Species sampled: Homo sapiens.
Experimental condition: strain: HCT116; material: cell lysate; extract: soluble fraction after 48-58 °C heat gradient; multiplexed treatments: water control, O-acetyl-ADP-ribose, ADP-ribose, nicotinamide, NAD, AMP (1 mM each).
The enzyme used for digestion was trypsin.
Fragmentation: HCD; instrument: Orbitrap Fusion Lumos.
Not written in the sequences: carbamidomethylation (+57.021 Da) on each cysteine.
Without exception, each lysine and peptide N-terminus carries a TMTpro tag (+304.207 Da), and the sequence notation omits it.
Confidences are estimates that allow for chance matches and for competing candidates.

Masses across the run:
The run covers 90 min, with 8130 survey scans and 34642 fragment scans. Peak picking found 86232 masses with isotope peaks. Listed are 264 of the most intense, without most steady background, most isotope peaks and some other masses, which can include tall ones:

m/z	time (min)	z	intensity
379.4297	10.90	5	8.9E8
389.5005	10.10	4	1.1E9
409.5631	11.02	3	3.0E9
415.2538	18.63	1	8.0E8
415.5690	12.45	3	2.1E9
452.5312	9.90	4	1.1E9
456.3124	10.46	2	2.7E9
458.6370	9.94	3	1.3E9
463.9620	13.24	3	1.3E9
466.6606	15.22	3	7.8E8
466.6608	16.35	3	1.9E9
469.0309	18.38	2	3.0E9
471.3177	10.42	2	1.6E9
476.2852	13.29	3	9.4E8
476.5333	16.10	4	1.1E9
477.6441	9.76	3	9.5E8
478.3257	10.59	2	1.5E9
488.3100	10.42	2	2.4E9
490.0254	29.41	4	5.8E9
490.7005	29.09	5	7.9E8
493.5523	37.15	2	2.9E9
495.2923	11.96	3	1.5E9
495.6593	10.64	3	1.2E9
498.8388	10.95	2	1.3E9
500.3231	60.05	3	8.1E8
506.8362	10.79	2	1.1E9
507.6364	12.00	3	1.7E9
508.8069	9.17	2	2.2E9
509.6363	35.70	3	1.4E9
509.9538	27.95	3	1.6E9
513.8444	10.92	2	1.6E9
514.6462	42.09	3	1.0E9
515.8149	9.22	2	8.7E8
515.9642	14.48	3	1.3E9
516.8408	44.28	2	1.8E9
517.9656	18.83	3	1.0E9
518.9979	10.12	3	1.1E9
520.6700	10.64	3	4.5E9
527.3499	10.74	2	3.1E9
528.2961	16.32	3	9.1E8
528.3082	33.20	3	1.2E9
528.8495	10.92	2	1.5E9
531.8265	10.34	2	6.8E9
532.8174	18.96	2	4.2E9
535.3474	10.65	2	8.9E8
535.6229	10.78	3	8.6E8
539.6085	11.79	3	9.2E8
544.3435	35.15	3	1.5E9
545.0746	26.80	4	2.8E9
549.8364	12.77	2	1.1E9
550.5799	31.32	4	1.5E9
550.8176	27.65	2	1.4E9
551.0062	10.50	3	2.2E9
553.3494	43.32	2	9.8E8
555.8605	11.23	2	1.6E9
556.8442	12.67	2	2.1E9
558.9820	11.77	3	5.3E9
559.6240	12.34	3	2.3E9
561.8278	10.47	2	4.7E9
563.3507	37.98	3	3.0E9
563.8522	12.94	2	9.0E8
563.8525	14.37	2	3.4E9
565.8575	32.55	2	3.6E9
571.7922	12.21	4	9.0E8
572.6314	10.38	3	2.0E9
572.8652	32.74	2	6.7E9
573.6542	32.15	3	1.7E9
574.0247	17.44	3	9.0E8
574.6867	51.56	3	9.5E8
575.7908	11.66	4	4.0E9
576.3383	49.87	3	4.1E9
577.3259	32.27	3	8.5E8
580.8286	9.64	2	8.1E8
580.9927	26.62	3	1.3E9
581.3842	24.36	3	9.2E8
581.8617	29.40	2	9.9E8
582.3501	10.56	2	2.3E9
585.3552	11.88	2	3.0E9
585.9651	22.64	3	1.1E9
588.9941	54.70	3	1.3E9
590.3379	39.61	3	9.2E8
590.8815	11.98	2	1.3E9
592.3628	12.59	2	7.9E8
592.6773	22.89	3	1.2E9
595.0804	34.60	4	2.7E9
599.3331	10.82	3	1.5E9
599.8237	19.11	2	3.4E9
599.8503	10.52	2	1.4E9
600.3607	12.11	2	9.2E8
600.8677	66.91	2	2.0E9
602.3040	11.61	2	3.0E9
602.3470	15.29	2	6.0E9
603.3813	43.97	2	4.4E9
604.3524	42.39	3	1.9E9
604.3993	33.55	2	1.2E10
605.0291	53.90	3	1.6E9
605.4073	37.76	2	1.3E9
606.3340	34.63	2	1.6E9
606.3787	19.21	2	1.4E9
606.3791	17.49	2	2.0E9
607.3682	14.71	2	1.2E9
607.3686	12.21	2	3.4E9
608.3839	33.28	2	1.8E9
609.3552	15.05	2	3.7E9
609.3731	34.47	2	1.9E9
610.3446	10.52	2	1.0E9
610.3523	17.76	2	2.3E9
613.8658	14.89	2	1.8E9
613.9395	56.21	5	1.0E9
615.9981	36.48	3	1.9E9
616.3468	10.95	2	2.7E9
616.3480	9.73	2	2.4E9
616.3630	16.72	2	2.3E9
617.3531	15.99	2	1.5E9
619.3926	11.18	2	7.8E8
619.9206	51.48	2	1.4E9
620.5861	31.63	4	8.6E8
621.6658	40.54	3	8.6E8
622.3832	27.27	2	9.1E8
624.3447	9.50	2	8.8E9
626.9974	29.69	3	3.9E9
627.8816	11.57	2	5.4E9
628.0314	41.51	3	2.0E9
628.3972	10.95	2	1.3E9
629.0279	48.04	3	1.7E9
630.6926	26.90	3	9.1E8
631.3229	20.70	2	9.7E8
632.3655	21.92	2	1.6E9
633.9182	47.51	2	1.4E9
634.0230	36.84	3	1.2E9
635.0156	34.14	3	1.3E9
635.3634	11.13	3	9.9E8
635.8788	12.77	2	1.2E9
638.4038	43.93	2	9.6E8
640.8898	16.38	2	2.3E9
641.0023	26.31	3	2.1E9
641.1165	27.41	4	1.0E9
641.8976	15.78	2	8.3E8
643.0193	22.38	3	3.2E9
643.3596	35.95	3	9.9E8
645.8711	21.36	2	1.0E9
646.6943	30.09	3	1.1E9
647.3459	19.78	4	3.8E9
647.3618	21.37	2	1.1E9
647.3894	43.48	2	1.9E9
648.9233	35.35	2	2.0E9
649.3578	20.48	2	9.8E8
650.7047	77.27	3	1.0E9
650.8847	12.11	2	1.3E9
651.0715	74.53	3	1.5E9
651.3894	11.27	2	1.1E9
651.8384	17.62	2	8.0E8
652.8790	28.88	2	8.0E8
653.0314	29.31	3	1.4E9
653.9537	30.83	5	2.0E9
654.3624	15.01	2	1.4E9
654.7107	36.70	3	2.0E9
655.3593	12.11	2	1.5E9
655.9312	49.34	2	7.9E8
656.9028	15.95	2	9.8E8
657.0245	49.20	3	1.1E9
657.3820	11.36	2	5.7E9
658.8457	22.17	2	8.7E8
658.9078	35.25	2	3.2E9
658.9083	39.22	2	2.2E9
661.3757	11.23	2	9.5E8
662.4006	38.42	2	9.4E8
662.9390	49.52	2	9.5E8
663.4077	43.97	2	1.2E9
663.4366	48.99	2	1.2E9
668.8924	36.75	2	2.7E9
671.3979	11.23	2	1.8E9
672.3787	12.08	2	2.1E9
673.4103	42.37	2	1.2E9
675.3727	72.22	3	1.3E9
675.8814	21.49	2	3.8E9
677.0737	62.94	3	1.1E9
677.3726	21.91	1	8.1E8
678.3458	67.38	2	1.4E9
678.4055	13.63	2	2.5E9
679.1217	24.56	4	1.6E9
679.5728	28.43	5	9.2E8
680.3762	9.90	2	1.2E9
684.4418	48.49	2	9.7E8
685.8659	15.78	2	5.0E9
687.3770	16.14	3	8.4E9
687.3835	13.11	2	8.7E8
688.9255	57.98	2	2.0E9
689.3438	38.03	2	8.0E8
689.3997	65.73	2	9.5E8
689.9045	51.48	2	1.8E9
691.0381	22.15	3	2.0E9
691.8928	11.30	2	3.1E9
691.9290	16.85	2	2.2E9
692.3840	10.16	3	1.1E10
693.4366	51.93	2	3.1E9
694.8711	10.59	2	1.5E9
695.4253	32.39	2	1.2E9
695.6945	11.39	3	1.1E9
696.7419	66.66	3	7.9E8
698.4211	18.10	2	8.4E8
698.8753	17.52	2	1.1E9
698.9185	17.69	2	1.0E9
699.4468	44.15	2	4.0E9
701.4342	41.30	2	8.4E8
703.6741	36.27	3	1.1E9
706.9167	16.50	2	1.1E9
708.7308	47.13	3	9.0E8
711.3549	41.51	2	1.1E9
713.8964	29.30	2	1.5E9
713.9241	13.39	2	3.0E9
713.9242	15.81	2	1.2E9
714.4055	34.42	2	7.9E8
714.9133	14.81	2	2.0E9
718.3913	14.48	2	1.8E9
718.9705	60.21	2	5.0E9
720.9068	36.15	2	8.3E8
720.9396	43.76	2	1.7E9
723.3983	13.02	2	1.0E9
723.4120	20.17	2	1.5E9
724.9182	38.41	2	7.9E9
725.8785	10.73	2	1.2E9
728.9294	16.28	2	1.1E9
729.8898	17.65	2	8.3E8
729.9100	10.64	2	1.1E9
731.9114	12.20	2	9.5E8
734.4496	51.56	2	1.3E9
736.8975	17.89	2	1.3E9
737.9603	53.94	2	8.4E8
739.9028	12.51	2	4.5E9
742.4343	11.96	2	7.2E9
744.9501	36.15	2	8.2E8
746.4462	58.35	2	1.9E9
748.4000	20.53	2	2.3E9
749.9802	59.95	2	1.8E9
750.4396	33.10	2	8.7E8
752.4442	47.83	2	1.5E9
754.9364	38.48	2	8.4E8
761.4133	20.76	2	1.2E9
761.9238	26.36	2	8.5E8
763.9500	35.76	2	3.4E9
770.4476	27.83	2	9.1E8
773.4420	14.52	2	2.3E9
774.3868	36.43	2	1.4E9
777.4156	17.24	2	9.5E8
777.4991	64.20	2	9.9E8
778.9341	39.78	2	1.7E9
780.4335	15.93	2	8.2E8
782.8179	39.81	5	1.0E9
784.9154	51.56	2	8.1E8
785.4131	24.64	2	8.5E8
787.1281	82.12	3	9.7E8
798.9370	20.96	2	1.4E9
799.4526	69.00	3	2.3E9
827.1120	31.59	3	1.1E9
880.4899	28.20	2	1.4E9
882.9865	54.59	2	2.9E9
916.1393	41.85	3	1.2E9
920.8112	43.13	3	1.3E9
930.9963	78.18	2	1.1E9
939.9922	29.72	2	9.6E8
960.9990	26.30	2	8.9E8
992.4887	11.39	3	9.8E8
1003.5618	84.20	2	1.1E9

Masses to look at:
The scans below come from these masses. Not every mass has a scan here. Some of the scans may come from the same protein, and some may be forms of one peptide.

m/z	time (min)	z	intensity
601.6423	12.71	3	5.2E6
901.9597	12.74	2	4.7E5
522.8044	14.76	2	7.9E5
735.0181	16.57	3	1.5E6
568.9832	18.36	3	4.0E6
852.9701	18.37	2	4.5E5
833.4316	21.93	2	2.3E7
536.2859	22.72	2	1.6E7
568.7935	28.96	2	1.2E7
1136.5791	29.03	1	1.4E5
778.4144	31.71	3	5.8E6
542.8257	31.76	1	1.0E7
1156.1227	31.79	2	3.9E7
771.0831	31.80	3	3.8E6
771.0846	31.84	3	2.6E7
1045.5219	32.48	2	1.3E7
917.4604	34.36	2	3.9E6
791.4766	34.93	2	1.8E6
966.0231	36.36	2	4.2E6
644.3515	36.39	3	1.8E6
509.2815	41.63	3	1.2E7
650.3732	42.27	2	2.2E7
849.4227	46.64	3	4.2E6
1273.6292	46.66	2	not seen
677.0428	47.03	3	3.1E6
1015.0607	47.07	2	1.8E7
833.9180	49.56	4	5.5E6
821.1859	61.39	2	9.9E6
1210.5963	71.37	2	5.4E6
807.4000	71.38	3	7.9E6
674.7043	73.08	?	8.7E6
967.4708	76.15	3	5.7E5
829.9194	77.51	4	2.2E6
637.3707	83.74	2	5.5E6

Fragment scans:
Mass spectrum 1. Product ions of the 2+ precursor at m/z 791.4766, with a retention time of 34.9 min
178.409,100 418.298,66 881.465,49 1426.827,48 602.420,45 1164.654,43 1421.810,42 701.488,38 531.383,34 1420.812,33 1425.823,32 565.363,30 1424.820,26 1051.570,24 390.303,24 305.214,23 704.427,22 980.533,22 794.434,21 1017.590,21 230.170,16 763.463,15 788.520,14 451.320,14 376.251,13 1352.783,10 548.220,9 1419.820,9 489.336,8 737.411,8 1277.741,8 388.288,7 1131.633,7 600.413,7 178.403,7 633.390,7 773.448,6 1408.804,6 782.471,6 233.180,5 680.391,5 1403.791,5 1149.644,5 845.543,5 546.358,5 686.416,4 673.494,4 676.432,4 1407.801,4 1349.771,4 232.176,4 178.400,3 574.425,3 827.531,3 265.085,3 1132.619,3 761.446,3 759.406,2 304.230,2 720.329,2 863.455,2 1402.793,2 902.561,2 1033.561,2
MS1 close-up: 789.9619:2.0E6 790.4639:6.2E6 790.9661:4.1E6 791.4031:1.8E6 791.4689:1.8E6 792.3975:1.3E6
Peak identities:
y1 +K: 451.320
y2 +N: 565.363
y3 +D: 680.391
y4 +G: 737.411
y5 +G: 794.434
y6 +S: 881.465
y7 +V: 980.533
y8 +A: 1051.570
y9 +L: 1164.654
b1 +I: 418.298
b2 +L: 531.383
b3 +A: 602.420
b4 +V: 701.488
b5 +S: 788.520
b6 +G: 845.543
b7 +G: 902.561
b8 +D: 1017.590
b9 +N: 1131.633
y6-18: 863.455
y8-18: 1033.561
b6-18: 827.531
a1: 390.303
a3: 574.425
a4: 673.494
p-18^2: 782.471
tag ion: 305.214
Plausible peptides:
- ILAVSGGDNK - almost certain, 99%

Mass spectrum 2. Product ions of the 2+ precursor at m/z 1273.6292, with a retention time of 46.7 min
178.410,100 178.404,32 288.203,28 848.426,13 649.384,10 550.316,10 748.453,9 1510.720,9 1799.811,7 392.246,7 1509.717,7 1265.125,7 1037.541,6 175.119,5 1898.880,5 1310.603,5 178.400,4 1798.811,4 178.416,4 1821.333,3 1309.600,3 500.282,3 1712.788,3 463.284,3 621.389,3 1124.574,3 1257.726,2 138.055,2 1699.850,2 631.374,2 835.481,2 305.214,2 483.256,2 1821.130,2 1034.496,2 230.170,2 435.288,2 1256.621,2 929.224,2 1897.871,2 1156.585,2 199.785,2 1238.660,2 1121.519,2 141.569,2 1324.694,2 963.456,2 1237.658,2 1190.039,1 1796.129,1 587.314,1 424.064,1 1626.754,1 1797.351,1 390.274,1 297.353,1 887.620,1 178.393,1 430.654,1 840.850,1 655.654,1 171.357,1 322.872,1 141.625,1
Peak identities:
y1 +R: 175.119
y2 +L: 288.203
y4 +PD: 500.282
y5 +S: 587.314
y7 +NF: 848.426
y8 +D: 963.456
y9 +A: 1034.496
y10 +S: 1121.519
y12 +ST: 1309.600
y14 +SI: 1509.717
y17 +SSD: 1798.811
y18 +V: 1897.871
b1 +S: 392.246
b2 +A: 463.284
b3 +S: 550.316
b4 +V: 649.384
b5 +V: 748.453
b6 +S: 835.481
b8 +SD: 1037.541
b9 +S: 1124.574
b10 +I: 1237.658
b11 +S: 1324.694
y4-17: 483.256
b4-18: 631.374
a2: 435.288
a4: 621.389
p-17^2: 1265.125
tag ion: 305.214
b10 13C: 1238.660
y12 13C: 1310.603
y14 13C: 1510.720
y17 13C: 1799.811
Plausible peptides:
- SASVVSSDSISTSADNFSPDLR - almost certain, 99%

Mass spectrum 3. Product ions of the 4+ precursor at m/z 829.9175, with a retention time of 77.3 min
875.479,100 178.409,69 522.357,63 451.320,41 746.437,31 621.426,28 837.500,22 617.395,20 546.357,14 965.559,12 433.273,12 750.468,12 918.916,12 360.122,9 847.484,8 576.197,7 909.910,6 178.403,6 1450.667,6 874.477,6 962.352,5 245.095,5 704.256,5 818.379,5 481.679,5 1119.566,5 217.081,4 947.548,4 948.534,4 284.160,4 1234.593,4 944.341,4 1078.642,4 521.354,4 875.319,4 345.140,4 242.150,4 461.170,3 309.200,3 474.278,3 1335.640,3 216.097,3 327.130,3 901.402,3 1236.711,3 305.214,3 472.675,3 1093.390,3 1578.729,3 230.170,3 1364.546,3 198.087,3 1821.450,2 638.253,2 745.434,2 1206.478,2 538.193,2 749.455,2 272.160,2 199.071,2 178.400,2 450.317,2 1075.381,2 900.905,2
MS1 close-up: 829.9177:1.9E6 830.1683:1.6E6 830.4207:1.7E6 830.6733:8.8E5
Peak identities:
y1 +K: 451.320
y2 +A: 522.357
y3 +V: 621.426
y4 +E: 750.468
y5 +S: 837.500
y6 +Q: 965.559
y7 +I: 1078.642
y9 +SA: 1236.711
b1 +Q: 433.273
b2 +L: 546.357
b3 +A: 617.395
b4 +E: 746.437
b5 +E: 875.479
b7 +PM[Oxidation]: 1119.566
b8 +D: 1234.593
b9 +T: 1335.640
b10 +D: 1450.667
b11 +Q: 1578.729
y6-18: 947.548
y6-17: 948.534
y6-18^2: 474.278
a5: 847.484
int. QS-18: 198.087
int. DT-18: 199.071
int. QS: 216.097
int. DT: 217.081
int. IQ: 242.150
int. PM[Oxidation]: 245.095
int. LSA: 272.160
int. TDQ-18: 327.130
int. TDQ: 345.140
int. PM[Oxidation]D: 360.122
int. PM[Oxidation]DT: 461.170
int. PM[Oxidation]DTD: 576.197
int. PM[Oxidation]DTDQ: 704.256
tag ion: 305.214
Plausible peptides:
- QLAEEPM[Oxidation]DTDQGNSMLSAIQSEVAK - almost certain, 99%

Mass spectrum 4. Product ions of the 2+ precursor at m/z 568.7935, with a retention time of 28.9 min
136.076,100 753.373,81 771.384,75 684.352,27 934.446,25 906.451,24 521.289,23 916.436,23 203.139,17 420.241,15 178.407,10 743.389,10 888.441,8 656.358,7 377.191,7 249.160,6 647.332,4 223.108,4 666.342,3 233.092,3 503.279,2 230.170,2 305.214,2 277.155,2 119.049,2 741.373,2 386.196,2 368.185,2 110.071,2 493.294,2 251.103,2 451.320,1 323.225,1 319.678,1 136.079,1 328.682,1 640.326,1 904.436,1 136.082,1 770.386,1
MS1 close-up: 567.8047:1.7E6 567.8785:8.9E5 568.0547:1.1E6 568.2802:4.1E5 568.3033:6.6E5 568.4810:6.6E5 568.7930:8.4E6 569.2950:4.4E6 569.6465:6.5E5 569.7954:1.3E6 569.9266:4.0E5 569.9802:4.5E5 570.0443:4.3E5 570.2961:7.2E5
Peak identities:
y2 +LA: 203.139
b1 +D: 420.241
b2 +T: 521.289
b3 +Y: 684.352
b4 +S: 771.384
b5 +Y: 934.446
b2-18: 503.279
b3-18: 666.342
b4-18: 753.373
b5-18: 916.436
a2: 493.294
a3: 656.358
a4: 743.389
a5: 906.451
int. YS-28: 223.108
int. YS-18: 233.092
int. YL-28: 249.160
int. YS: 251.103
int. YL: 277.155
imm. Y: 136.076
tag ion: 305.214
Plausible peptides:
- DTYSYLA - highly likely, 95%

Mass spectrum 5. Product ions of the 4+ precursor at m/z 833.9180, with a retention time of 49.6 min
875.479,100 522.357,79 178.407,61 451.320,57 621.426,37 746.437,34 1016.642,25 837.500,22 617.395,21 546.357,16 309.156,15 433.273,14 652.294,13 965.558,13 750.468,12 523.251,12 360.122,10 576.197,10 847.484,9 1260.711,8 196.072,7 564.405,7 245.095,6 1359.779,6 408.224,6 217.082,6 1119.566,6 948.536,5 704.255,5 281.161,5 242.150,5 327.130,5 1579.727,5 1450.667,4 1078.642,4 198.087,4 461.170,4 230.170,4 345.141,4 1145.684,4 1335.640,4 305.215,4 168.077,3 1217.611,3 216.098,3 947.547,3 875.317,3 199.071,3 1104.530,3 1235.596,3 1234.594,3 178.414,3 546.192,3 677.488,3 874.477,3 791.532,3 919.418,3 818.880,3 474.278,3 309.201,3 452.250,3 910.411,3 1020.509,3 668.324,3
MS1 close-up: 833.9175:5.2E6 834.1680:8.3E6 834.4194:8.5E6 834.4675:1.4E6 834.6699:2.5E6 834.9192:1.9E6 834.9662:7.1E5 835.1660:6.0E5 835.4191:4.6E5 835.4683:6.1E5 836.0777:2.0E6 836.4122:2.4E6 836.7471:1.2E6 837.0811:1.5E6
Compared with scan 3, the neutral mass is about 16.00 Da heavier. The peaks in common include scan 3's b10, y1, y2, y3, y4, y5, y6 and y7.
Peak identities:
y1 +K: 451.320
y2 +A: 522.357
y3 +V: 621.426
y4 +E: 750.468
y5 +S: 837.500
y6 +Q: 965.558
y7 +I: 1078.642
b1 +Q: 433.273
b2 +L: 546.357
b3 +A: 617.395
b4 +E: 746.437
b5 +E: 875.479
b7 +PM[Oxidation]: 1119.566
b8 +D: 1234.594
b9 +T: 1335.640
b10 +D: 1450.667
y6-18: 947.547
y6-17: 948.536
y6-18^2: 474.278
a5: 847.484
int. QS-18: 198.087
int. DT-18: 199.071
int. QS: 216.098
int. DT: 217.082
int. IQ: 242.150
int. PM[Oxidation]: 245.095
int. TDQ-18: 327.130
int. TDQ: 345.141
int. PM[Oxidation]D: 360.122
int. PM[Oxidation]DT: 461.170
int. PM[Oxidation]DTD: 576.197
int. PM[Oxidation]DTDQ: 704.255
tag ion: 305.215
b8 13C: 1235.596
Plausible peptides:
- QLAEEPM[Oxidation]DTDQGNSM[Oxidation]LSAIQSEVAK - almost certain, 99%

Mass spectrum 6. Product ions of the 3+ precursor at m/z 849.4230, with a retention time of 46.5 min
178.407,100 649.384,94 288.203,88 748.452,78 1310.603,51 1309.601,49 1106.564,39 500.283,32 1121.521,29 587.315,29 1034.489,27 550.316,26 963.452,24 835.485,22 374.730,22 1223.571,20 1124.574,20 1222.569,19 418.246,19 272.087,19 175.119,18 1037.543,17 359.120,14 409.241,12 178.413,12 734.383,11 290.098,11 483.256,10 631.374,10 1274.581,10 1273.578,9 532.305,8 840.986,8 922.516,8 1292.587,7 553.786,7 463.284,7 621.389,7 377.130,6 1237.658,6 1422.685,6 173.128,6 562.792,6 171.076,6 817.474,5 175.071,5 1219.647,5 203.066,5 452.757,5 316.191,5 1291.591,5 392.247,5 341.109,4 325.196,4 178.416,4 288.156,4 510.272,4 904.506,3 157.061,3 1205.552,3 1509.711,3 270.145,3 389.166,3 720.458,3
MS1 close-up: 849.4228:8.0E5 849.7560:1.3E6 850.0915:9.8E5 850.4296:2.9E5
Same neutral mass as scan 2, in a different charge state and at about the same time. The peaks in common include that scan's y2, y4, y5, y8, y9, y10, y12 and y14.
Peak identities:
y1 +R: 175.119
y2 +L: 288.203
y4 +PD: 500.283
y5 +S: 587.315
y6 +F: 734.383
y8 +DN: 963.452
y9 +A: 1034.489
y10 +S: 1121.521
y11 +T: 1222.569
y12 +S: 1309.601
y13 +I: 1422.685
y14 +S: 1509.711
b1 +S: 392.247
b2 +A: 463.284
b3 +S: 550.316
b4 +V: 649.384
b5 +V: 748.452
b6 +S: 835.485
b7 +S: 922.516
b8 +D: 1037.543
b9 +S: 1124.574
b10 +I: 1237.658
y4-17: 483.256
y11-17: 1205.552
y12-18: 1291.591
b3-18: 532.305
b4-18: 631.374
b6-18: 817.474
b7-18: 904.506
b9-18: 1106.564
b10-18: 1219.647
a4: 621.389
a5: 720.458
int. SS-18: 157.061
int. SS: 175.071
int. SD: 203.066
int. SIS-18: 270.145
int. SSD-18: 272.087
int. SIS: 288.156
int. SSD: 290.098
int. SSDS: 377.130
int. VSSD: 389.166
y11 13C: 1223.571
y12-18 13C: 1292.587
y12 13C: 1310.603
Plausible peptides:
- SASVVSSDSISTSADNFSPDLR - almost certain, 99%

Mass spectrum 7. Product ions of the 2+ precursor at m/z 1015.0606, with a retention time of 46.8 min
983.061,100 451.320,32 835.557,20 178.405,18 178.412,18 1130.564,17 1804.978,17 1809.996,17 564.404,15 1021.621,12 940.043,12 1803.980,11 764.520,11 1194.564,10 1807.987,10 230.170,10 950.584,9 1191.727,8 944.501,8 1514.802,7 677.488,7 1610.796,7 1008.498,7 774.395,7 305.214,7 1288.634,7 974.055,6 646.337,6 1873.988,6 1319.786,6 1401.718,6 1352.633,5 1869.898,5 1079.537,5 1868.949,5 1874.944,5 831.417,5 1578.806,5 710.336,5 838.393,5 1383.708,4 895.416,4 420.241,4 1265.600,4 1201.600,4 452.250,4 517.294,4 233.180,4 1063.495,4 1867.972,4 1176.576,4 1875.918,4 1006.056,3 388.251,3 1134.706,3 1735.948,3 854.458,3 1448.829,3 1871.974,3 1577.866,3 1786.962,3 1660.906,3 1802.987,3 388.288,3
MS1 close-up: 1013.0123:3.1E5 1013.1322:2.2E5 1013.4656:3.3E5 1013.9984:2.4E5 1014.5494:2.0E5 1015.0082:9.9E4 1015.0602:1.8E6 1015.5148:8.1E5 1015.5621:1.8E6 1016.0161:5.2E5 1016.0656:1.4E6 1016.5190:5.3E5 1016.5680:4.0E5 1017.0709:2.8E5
Peak identities:
y1 +K: 451.320
y2 +L: 564.404
y3 +L: 677.488
y4 +S: 764.520
y5 +A: 835.557
y6 +D: 950.584
y7 +A: 1021.621
y8 +L: 1134.706
y9 +G: 1191.727
y10 +Q: 1319.786
y11 +E: 1448.829
y12 +E: 1577.866
b1 +M[Oxidation]: 452.250
b3 +EE: 710.336
b4 +Q: 838.393
b5 +G: 895.416
b6 +L: 1008.498
b7 +A: 1079.537
b8 +D: 1194.564
b9 +A: 1265.600
b10 +S: 1352.633
b12 +LL: 1578.806
b2-64: 517.294
b3-64: 646.337
b4-64: 774.395
b5-64: 831.417
b6-64: 944.501
b8-64: 1130.564
b9-64: 1201.600
b10-64: 1288.634
b11-64: 1401.718
b12-64: 1514.802
p-64^2: 983.061
p-18^2: 1006.056
tag ion: 305.214
Plausible peptides:
- M[Oxidation]EEQGLADASLLK - almost certain, 99%

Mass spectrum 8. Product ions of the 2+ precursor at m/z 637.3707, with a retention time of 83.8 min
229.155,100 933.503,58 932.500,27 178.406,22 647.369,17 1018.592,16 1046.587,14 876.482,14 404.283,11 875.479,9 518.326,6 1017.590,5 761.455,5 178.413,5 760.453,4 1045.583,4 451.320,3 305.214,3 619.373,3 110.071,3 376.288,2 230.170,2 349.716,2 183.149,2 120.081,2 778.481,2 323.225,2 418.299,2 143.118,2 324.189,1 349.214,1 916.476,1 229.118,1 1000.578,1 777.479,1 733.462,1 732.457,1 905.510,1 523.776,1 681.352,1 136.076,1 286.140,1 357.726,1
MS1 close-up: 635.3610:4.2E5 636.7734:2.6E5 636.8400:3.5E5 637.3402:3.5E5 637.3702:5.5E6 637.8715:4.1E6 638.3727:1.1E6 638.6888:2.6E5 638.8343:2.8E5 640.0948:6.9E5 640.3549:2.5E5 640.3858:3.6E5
Peak identities:
y2 +PL: 229.155
b1 +V: 404.283
b2 +N: 518.326
b3 +E: 647.369
b4 +L: 760.453
b5 +D: 875.479
b6 +G: 932.500
b7 +I: 1045.583
a1: 376.288
a3: 619.373
a4: 732.457
a7: 1017.590
int. LD: 229.118
int. LDG: 286.140
tag ion: 305.214
Plausible peptides:
- VNELDGIPL - almost certain, 99%

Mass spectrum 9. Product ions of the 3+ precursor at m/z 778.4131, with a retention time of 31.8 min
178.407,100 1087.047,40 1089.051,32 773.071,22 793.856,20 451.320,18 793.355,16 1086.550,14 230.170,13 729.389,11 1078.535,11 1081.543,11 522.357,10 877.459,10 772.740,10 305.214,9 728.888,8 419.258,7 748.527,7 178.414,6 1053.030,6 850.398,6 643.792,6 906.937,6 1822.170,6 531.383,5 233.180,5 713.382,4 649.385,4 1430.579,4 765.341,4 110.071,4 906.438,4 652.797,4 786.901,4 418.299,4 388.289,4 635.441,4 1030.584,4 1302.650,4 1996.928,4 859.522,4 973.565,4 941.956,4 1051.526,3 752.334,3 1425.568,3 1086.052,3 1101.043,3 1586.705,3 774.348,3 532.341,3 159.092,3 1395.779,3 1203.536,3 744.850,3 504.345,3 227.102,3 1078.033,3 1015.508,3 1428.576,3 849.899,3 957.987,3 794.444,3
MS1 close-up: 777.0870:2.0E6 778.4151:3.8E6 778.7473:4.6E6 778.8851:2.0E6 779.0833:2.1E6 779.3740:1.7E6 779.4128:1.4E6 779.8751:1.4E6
Peak identities:
y1 +K: 451.320
y2 +A: 522.357
y3 +I: 635.441
y4 +L: 748.527
y10^2: 728.888
y14^2: 957.987
b1 +N: 419.258
b2 +L: 532.341
b5 +TED: 877.459
b7 +NS: 1078.535
a2: 504.345
p-17^3: 772.740
tag ion: 305.214
y10^2 13C: 729.389
p-17^3 13C: 773.071
Plausible peptides:
- NLTEDNSQNQDLIAK with a sodium ion in place of a proton (+21.982 Da) (unlocalised) - highly likely, 90%

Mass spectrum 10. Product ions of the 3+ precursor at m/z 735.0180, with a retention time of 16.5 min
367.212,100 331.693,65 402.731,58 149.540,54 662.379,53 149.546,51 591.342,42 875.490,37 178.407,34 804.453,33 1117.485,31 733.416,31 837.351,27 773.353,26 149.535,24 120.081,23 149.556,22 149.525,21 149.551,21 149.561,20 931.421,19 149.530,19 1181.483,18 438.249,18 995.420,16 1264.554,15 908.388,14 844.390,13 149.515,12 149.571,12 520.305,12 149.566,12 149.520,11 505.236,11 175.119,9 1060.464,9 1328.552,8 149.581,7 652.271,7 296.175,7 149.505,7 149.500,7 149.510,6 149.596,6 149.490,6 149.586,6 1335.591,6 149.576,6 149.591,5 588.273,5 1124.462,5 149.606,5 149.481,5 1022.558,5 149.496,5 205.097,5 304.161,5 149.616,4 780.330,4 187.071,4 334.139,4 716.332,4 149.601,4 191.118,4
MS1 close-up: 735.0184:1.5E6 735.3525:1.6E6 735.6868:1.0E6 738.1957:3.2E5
Peak identities:
y1 +R: 175.119
y2 +E: 304.161
y4 +SN: 505.236
y5 +M[Oxidation]: 652.271
y6 +Q: 780.330
y7 +G: 837.351
y8 +A: 908.388
y9 +S: 995.420
y10 +E: 1124.462
y11 +G: 1181.483
y12 +F: 1328.552
b3 +SGA: 520.305
b4 +A: 591.342
b5 +A: 662.379
b6 +A: 733.416
b7 +A: 804.453
b8 +A: 875.490
b9 +F: 1022.558
y5-64: 588.273
y6-64: 716.332
y7-64: 773.353
y8-64: 844.390
y9-64: 931.421
y10-64: 1060.464
y11-64: 1117.485
y12-64: 1264.554
y13-64: 1335.591
int. FGE: 334.139
imm. F: 120.081
Plausible peptides:
- SGAAAAAAFGESAGQM[Oxidation]SNER - almost certain, 99%

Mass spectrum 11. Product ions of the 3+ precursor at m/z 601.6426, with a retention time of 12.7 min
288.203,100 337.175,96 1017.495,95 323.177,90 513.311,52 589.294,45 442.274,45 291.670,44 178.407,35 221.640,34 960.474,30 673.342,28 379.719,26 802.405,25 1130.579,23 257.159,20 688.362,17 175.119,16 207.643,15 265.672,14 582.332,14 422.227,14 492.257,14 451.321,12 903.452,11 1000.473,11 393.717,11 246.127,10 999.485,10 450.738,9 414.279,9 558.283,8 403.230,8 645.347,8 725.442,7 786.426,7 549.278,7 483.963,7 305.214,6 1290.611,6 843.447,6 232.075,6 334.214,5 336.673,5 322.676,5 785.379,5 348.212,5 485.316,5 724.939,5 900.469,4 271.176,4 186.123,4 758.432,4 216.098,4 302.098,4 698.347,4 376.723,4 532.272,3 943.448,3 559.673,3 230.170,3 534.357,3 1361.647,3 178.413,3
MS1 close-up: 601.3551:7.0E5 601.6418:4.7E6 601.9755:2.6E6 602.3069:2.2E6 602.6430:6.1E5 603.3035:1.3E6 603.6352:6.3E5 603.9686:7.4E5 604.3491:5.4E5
Peak identities:
y1 +R: 175.119
y2 +I: 288.203
y3 +D: 403.230
y4 +E: 532.272
y5 +G: 589.294
y6 +V: 688.362
y7 +N: 802.405
y8 +T: 903.452
y9 +G: 960.474
y10 +G: 1017.495
y11 +I: 1130.579
y12 +C: 1290.611
y13 +A: 1361.647
b1 +H: 442.274
b1^2: 221.640
b2 +A: 513.311
b2^2: 257.159
b3 +C: 673.342
b3^2: 337.175
b4 +I: 786.426
b4^2: 393.717
b5 +G: 843.447
b5^2: 422.227
b6 +G: 900.469
b6^2: 450.738
b8^2 +TN: 558.283
y2-17: 271.176
y7-17: 785.379
y9-17: 943.448
y10-18: 999.485
y10-17: 1000.473
b7-18^2: 492.257
b8-18^2: 549.278
a1: 414.279
a2: 485.316
a3: 645.347
a4: 758.432
int. TN: 216.098
int. AC: 232.075
int. GED: 302.098
tag ion: 305.214
Plausible peptides:
- HACIGGTNVGEDIR - almost certain, 99%

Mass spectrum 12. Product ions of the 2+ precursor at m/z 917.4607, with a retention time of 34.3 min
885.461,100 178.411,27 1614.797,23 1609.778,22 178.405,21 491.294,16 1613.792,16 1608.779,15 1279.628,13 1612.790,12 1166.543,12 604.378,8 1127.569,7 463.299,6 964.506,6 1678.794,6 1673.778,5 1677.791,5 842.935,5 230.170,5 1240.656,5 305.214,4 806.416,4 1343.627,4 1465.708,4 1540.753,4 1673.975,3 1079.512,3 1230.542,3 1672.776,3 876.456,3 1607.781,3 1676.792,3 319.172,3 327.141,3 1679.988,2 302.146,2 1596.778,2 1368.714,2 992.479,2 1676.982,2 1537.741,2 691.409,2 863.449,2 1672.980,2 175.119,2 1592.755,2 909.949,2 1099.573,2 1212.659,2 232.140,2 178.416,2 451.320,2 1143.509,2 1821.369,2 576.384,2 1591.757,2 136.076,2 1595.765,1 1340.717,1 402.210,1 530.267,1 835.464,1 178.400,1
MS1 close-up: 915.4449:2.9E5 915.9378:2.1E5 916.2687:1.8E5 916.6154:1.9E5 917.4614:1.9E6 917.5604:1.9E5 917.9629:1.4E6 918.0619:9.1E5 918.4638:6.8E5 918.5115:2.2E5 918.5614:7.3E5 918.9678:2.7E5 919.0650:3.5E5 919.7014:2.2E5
Peak identities:
y1 +R: 175.119
y2 +G: 232.140
y3 +S: 319.172
y10: 1143.509
y11 +S: 1230.542
y12 +I: 1343.627
b1 +W: 491.294
b2 +I: 604.378
b3 +S: 691.409
b5 +SG: 835.464
b6 +E: 964.506
b7 +Y: 1127.569
b8 +I: 1240.656
b9 +Q: 1368.714
y3-17: 302.146
y4-64: 402.210
y5-64: 530.267
y7-64: 806.416
y9-64: 992.479
y10-64: 1079.512
y11-64: 1166.543
y12-64: 1279.628
a1: 463.299
a2: 576.384
a7: 1099.573
a8: 1212.659
a9: 1340.717
p-64^2: 885.461
imm. Y: 136.076
tag ion: 305.214
Plausible peptides:
- WISSGEYIQM[Oxidation]SGR - almost certain, 99%

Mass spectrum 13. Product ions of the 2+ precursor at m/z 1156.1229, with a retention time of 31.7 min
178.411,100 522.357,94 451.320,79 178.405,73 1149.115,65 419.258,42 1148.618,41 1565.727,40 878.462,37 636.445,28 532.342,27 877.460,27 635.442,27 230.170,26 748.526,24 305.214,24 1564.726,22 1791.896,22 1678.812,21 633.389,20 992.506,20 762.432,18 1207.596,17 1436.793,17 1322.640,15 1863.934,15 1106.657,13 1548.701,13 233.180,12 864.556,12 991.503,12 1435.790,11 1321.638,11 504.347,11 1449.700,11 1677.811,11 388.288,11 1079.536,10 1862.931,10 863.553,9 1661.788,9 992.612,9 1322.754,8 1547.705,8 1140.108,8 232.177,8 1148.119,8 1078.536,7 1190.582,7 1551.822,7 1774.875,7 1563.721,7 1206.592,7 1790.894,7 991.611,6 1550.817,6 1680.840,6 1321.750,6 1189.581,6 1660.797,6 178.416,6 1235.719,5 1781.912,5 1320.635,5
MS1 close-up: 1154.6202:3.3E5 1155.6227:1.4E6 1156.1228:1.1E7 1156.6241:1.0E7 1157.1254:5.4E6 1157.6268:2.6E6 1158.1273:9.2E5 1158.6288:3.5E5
Compared with scan 9, the neutral mass is about 21.99 Da lighter. Shared peaks include that scan's b1, b2, b5, b7, y1, y2, y3 and y4.
Peak identities:
y1 +K: 451.320
y2 +A: 522.357
y3 +I: 635.442
y4 +L: 748.526
y5 +D: 863.553
y6 +Q: 991.611
b1 +N: 419.258
b2 +L: 532.342
b3 +T: 633.389
b4 +E: 762.432
b5 +D: 877.460
b6 +N: 991.503
b7 +S: 1078.536
b8 +Q: 1206.592
b9 +N: 1320.635
b11 +QD: 1563.721
a2: 504.347
tag ion: 305.214
Plausible peptides:
- NLTEDNSQNQDLIAK - almost certain, 99%

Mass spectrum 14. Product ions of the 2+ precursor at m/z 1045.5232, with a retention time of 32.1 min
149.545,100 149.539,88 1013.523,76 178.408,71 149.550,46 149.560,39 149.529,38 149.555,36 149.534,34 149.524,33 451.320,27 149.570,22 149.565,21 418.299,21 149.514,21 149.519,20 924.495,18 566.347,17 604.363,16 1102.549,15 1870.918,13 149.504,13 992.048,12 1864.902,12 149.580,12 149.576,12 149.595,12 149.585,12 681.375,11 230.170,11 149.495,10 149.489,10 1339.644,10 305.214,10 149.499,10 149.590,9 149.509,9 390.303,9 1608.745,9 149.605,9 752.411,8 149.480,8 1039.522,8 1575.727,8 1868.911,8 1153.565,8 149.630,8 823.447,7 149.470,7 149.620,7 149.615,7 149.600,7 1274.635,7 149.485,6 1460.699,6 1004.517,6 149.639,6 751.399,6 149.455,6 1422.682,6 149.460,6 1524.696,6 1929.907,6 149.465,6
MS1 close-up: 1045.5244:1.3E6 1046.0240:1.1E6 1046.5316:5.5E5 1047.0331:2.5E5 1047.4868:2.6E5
Peak identities: no ion series assigned
Plausible peptides: unassigned

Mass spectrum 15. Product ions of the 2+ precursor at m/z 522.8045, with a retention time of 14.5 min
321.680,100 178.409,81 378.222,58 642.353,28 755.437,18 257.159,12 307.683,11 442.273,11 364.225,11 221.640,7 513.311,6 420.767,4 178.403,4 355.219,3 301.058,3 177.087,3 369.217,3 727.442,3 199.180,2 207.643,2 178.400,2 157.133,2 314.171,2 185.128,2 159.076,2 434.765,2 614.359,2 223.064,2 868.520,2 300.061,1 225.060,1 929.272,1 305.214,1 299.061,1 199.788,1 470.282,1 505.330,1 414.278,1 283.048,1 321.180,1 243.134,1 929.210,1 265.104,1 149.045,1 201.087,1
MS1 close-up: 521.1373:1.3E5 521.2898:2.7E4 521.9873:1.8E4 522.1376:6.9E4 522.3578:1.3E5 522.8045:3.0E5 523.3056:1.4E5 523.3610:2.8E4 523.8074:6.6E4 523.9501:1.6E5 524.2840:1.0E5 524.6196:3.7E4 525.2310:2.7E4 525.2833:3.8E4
Peak identities:
y2 +AS: 177.087
b1 +H: 442.273
b2 +A: 513.311
b3 +E: 642.353
b4 +L: 755.437
b4^2: 378.222
b5 +I: 868.520
b5^2: 434.765
b6^2 +A: 470.282
y2-18: 159.076
b4-18^2: 369.217
a1: 414.278
a3: 614.359
a4: 727.442
int. AEL: 314.171
tag ion: 305.214
Plausible peptides:
- HAELIAS - almost certain, 99%

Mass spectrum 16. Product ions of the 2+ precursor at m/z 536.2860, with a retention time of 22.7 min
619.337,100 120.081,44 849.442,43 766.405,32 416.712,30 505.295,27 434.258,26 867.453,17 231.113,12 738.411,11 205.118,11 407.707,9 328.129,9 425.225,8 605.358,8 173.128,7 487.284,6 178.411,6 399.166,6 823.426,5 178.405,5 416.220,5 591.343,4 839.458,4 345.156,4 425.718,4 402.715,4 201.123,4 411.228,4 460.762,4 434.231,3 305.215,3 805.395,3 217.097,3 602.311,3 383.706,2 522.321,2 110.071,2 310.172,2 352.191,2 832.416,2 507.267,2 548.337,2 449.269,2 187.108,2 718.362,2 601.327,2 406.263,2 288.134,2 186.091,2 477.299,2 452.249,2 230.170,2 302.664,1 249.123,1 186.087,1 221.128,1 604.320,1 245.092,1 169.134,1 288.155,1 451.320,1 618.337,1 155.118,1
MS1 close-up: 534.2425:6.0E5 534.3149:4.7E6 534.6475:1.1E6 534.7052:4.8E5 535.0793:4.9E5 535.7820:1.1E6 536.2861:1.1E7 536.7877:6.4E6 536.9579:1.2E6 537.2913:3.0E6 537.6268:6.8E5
Peak identities:
y2 +VS: 205.118
b1 +E: 434.258
b2 +A: 505.295
b3 +N: 619.337
b4 +F: 766.405
b5 +T: 867.453
y2-18: 187.108
y3-18: 288.155
b2-18: 487.284
b3-18: 601.327
b3-17: 602.311
b5-18: 849.442
a1: 406.263
a2: 477.299
a3: 591.343
a4: 738.411
a5: 839.458
int. TV-28: 173.128
int. AN: 186.087
int. TV: 201.123
int. FT-28: 221.128
int. FT-18: 231.113
int. FT: 249.123
imm. F: 120.081
tag ion: 305.215
Plausible peptides:
- EANFTVS - highly likely, 95%

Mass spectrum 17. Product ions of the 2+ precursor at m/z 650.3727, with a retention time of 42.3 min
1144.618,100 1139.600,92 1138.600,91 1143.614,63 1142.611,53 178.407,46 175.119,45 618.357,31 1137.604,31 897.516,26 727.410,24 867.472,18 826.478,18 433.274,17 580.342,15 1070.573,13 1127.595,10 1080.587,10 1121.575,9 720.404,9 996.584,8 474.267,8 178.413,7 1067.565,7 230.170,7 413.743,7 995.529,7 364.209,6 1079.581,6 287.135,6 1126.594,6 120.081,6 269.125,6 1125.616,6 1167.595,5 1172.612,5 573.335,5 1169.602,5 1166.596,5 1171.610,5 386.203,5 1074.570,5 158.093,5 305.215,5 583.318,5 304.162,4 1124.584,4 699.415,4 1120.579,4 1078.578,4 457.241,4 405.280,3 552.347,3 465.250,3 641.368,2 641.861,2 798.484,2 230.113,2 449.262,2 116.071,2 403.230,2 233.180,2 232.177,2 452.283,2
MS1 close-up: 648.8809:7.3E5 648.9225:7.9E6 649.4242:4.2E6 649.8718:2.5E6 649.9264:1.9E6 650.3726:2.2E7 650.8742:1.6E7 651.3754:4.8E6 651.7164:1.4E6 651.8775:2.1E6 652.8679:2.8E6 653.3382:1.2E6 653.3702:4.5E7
Peak identities:
y1 +R: 175.119
y2 +E: 304.162
y3 +V: 403.230
y4 +A: 474.267
y5 +V: 573.335
y6 +F: 720.404
y7 +F: 867.472
b1 +Q: 433.274
b2 +F: 580.342
b3 +F: 727.410
b4 +V: 826.478
b5 +A: 897.516
b6 +V: 996.584
y1-17: 158.093
y2-17: 287.135
y3-17: 386.203
y4-17: 457.241
a1: 405.280
a2: 552.347
a3: 699.415
a4: 798.484
p-18^2: 641.368
p-17^2: 641.861
int. FFVA: 465.250
imm. F: 120.081
tag ion: 305.215
Plausible peptides:
- QFFVAVER - almost certain, 99%

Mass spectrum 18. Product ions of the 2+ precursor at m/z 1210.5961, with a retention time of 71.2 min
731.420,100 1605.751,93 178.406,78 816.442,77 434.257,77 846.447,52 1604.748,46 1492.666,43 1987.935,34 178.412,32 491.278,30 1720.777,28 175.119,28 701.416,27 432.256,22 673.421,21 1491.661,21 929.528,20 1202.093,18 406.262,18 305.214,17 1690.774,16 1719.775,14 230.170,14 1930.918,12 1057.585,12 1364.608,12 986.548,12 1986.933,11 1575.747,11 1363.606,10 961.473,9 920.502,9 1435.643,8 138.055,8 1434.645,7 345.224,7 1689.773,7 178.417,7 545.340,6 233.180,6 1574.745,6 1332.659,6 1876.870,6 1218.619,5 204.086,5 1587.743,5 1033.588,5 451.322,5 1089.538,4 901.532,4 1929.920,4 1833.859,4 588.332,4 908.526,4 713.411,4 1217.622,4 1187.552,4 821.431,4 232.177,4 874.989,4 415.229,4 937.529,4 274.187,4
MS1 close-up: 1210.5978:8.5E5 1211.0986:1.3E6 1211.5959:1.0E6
Peak identities:
y1 +R: 175.119
y2 +V: 274.187
y3 +A: 345.224
y4 +S: 432.256
y5 +I: 545.340
y6 +W: 731.420
y7 +D: 846.447
y8 +D: 961.473
y9 +Q: 1089.538
y11 +CN: 1363.606
y12 +A: 1434.645
y13 +G: 1491.661
y14 +L: 1604.748
y15 +D: 1719.775
y17 +PI: 1929.920
y18 +G: 1986.933
b1 +E: 434.257
b2 +G: 491.278
b3 +P: 588.332
b4 +I: 701.416
b5 +D: 816.442
b6 +L: 929.528
b7 +G: 986.548
b8 +A: 1057.585
b9 +C: 1217.622
b12 +NQD: 1574.745
b13 +D: 1689.773
y4-17: 415.229
y6-18: 713.411
a1: 406.262
a4: 673.421
a6: 901.532
tag ion: 305.214
b9 13C: 1218.619
y11 13C: 1364.608
y12 13C: 1435.643
b12 13C: 1575.747
y15 13C: 1720.777
Plausible peptides:
- EGPIDLGACNQDDWISAVR - almost certain, 99%

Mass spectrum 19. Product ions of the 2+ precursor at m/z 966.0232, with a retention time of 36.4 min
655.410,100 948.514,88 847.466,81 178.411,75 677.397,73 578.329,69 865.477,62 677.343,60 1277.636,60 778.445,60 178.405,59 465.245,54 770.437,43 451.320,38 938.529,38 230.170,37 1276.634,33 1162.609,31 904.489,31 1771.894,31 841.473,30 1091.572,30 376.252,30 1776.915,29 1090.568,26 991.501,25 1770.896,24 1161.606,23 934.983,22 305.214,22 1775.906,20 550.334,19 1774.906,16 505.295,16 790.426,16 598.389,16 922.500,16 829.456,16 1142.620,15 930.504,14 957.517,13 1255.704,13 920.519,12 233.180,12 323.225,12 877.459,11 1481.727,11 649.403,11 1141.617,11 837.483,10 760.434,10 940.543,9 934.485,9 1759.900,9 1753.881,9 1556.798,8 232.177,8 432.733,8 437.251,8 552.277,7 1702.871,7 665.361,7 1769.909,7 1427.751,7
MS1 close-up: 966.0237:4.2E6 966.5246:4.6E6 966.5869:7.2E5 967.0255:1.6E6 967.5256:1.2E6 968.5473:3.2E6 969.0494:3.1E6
Peak identities:
y1 +K: 451.320
y2 +F: 598.389
y3 +G: 655.410
y4 +N[Deamidated]: 770.437
y5 +A: 841.473
y6 +V: 940.543
y8 +SN: 1141.617
b1 +A: 376.252
b2 +E: 505.295
b4 +GD: 677.343
b5 +I: 790.426
b6 +S: 877.459
b7 +N: 991.501
b8 +V: 1090.568
b9 +A: 1161.606
b10 +N[Deamidated]: 1276.634
p-17^2: 957.517
tag ion: 305.214
b8 13C: 1091.572
y8 13C: 1142.620
b9 13C: 1162.609
Plausible peptides:
- AEGDISNVAN[Deamidated]GFK - almost certain, 99%

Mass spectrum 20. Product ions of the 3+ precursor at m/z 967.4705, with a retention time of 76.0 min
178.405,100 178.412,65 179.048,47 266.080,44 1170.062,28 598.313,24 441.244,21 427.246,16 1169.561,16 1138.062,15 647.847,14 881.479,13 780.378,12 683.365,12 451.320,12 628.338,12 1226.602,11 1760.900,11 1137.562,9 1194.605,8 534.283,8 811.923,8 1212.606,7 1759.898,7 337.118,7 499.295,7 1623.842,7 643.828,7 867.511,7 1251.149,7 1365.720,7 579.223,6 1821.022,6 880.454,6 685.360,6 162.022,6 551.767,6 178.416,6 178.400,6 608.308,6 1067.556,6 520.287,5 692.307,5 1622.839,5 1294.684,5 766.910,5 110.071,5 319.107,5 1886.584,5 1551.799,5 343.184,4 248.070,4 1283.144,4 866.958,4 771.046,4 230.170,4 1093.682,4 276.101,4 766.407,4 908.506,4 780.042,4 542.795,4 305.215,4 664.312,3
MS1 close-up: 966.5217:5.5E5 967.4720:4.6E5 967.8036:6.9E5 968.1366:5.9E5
Peak identities:
y1 +C: 179.048
y2 +S: 266.080
y3 +A: 337.118
b2 +GH: 499.295
b3 +E: 628.338
b4 +G: 685.360
b4^2: 343.184
b6 +PV: 881.479
b6^2: 441.244
b7 +W: 1067.556
b7^2: 534.283
b8^2 +Q: 598.313
b9 +V: 1294.684
b9^2: 647.847
b10 +A: 1365.720
b10^2: 683.365
b11 +W: 1551.799
b12 +A: 1622.839
b12^2: 811.923
b13 +H: 1759.898
b13^2: 880.454
b18^2: 1169.561
y2-18: 248.070
y3-18: 319.107
int. PM[Oxidation]YGN: 579.223
int. PM[Oxidation]YGNI: 692.307
imm. H: 110.071
tag ion: 305.215
b18^2 13C: 1170.062
b12 13C: 1623.842
b13 13C: 1760.900
Plausible peptides:
- GHEGPVWQVAWAHPM[Oxidation]YGNILASC - almost certain, 98%

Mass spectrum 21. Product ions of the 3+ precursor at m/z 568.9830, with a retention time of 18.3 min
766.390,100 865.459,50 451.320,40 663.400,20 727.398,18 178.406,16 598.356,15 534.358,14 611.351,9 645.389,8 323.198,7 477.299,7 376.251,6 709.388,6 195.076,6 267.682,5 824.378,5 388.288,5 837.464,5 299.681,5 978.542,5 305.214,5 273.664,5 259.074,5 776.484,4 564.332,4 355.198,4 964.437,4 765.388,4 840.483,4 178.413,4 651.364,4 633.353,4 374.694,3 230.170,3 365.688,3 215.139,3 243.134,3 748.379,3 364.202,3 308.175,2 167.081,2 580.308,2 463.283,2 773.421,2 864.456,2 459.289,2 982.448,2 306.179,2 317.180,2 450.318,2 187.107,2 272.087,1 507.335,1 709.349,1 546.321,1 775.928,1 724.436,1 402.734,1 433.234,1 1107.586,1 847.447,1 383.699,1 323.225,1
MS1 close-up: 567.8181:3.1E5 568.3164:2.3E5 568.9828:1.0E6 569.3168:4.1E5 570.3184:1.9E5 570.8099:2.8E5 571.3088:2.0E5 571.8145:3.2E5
Peak identities:
y1 +K: 451.320
y2 +M[Oxidation]: 598.356
y2^2: 299.681
y3 +E: 727.398
y3^2: 364.202
y4 +I: 840.483
b1 +A: 376.251
b2 +T: 477.299
b3 +S: 564.332
b4 +S: 651.364
b5 +D: 766.390
b6 +V: 865.459
b7 +I: 978.542
b8 +E: 1107.586
y2-64: 534.358
y2-64^2: 267.682
y3-64: 663.400
y3-18: 709.388
y3-18^2: 355.198
y4-64: 776.484
b2-18: 459.289
b3-18: 546.321
b4-18: 633.353
b5-18: 748.379
b6-18: 847.447
a6: 837.464
int. IE-28: 215.139
int. IE: 243.134
tag ion: 305.214
Plausible peptides:
- ATSSDVIEM[Oxidation]K - almost certain, 99%

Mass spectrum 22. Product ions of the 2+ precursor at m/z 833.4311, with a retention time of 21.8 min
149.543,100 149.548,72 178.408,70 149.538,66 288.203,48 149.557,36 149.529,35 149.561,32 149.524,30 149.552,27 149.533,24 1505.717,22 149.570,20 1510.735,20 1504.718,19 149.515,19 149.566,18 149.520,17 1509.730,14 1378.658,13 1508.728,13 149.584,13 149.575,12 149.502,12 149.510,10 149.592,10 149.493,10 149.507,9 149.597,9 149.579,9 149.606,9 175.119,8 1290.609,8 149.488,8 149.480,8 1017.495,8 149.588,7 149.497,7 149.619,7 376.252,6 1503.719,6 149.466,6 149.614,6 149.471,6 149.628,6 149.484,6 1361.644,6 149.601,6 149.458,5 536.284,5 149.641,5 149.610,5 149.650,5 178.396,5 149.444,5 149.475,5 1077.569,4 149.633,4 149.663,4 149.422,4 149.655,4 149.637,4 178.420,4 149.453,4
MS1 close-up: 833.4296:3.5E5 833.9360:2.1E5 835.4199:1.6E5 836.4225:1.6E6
Against scan 11, this peptide measures about 137.06 Da lighter. Shared peaks include scan 11's y1, y2, y10 and y12. Moved by the same mass: that scan's b2 to 376.252 (b1 here), b3 to 536.284 (b2 here).
Peak identities:
y1 +R: 175.119
y2 +I: 288.203
y10: 1017.495
y12 +CI: 1290.609
b1 +A: 376.252
b2 +C: 536.284
b8: 1077.569
b11 +GED: 1378.658
b11-17: 1361.644
Plausible peptides:
- ACIGGTNVGEDIR - more likely than not, 80%

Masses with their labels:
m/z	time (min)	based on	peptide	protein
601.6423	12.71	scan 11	HACIGGTNVGEDIR	EIF4A3
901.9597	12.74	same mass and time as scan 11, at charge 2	HACIGGTNVGEDIR	EIF4A3
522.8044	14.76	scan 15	HAELIAS	ATXN10
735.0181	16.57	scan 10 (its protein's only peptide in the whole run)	SGAAAAAAFGESAGQM[Oxidation]SNER	FAM177A1 (rests on one peptide)
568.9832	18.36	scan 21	ATSSDVIEM[Oxidation]K	MTREX
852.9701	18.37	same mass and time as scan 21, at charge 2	ATSSDVIEM[Oxidation]K	MTREX
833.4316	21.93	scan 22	ACIGGTNVGEDIR (uncertain)	EIF4A3, if the peptide is right
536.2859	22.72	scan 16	EANFTVS	EIF4A3
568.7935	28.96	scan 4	DTYSYLA	CUL1
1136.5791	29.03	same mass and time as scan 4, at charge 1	DTYSYLA	CUL1
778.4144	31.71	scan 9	NLTEDNSQNQDLIAK, carrying a sodium ion in place of a proton (+21.982 Da) at an undetermined site	ATXN10
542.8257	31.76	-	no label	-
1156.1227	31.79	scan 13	NLTEDNSQNQDLIAK	ATXN10
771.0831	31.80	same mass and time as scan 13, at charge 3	NLTEDNSQNQDLIAK	ATXN10
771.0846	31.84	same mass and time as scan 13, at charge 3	NLTEDNSQNQDLIAK	ATXN10
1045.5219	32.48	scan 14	no label	-
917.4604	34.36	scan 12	WISSGEYIQM[Oxidation]SGR	MTREX
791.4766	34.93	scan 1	ILAVSGGDNK	SEC13
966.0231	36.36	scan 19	AEGDISNVAN[Deamidated]GFK	ATXN10
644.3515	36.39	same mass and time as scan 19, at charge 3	AEGDISNVAN[Deamidated]GFK	ATXN10
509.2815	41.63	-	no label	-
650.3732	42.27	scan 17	QFFVAVER	EIF4A3
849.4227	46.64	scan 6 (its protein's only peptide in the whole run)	SASVVSSDSISTSADNFSPDLR	MTMR2 (rests on one peptide)
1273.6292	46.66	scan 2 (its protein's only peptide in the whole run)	SASVVSSDSISTSADNFSPDLR	MTMR2 (rests on one peptide)
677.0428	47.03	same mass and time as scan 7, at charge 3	M[Oxidation]EEQGLADASLLK	ATXN10
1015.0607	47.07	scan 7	M[Oxidation]EEQGLADASLLK	ATXN10
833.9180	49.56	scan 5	QLAEEPM[Oxidation]DTDQGNSM[Oxidation]LSAIQSEVAK	UCHL5
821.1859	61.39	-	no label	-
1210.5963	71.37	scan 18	EGPIDLGACNQDDWISAVR	UCHL5 (or a close relative)
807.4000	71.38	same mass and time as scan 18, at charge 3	EGPIDLGACNQDDWISAVR	UCHL5 (or a close relative)
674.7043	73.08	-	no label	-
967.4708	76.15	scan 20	GHEGPVWQVAWAHPM[Oxidation]YGNILASC	SEC13
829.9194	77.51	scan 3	QLAEEPM[Oxidation]DTDQGNSMLSAIQSEVAK	UCHL5
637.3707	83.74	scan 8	VNELDGIPL	ATXN10

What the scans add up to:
- Scans 1 and 20: 2 peptides of Protein SEC13 homolog (SEC13, P55735). These scans cover residues 55-77 and 276-285 of its 322 residues.
- Scans 3, 5 and 18: 2 peptides of Isoform 2 of Ubiquitin carboxyl-terminal hydrolase isozyme L5 (UCHL5, Q9Y5K5-2). These scans cover residues 183-201 and 241-265 of its 316 residues. 1 of the peptides could also come from a close relative.
- Scans 7, 8, 9, 13, 15 and 19: 5 peptides of Ataxin-10 (ATXN10, Q9UBB4). These scans cover residues 271-277, 359-371, 392-400 and 424-451 of its 475 residues.
- Scans 11, 16 and 17: 3 peptides of Eukaryotic initiation factor 4A-III (EIF4A3, P38919). These scans cover residues 138-151, 253-260 and 299-305 of its 411 residues. Scan 22 may belong here too.
- Scans 12 and 21: 2 peptides of Exosome RNA helicase MTR4 (MTREX, P42285). These scans cover residues 511-523 and 864-873 of its 1042 residues.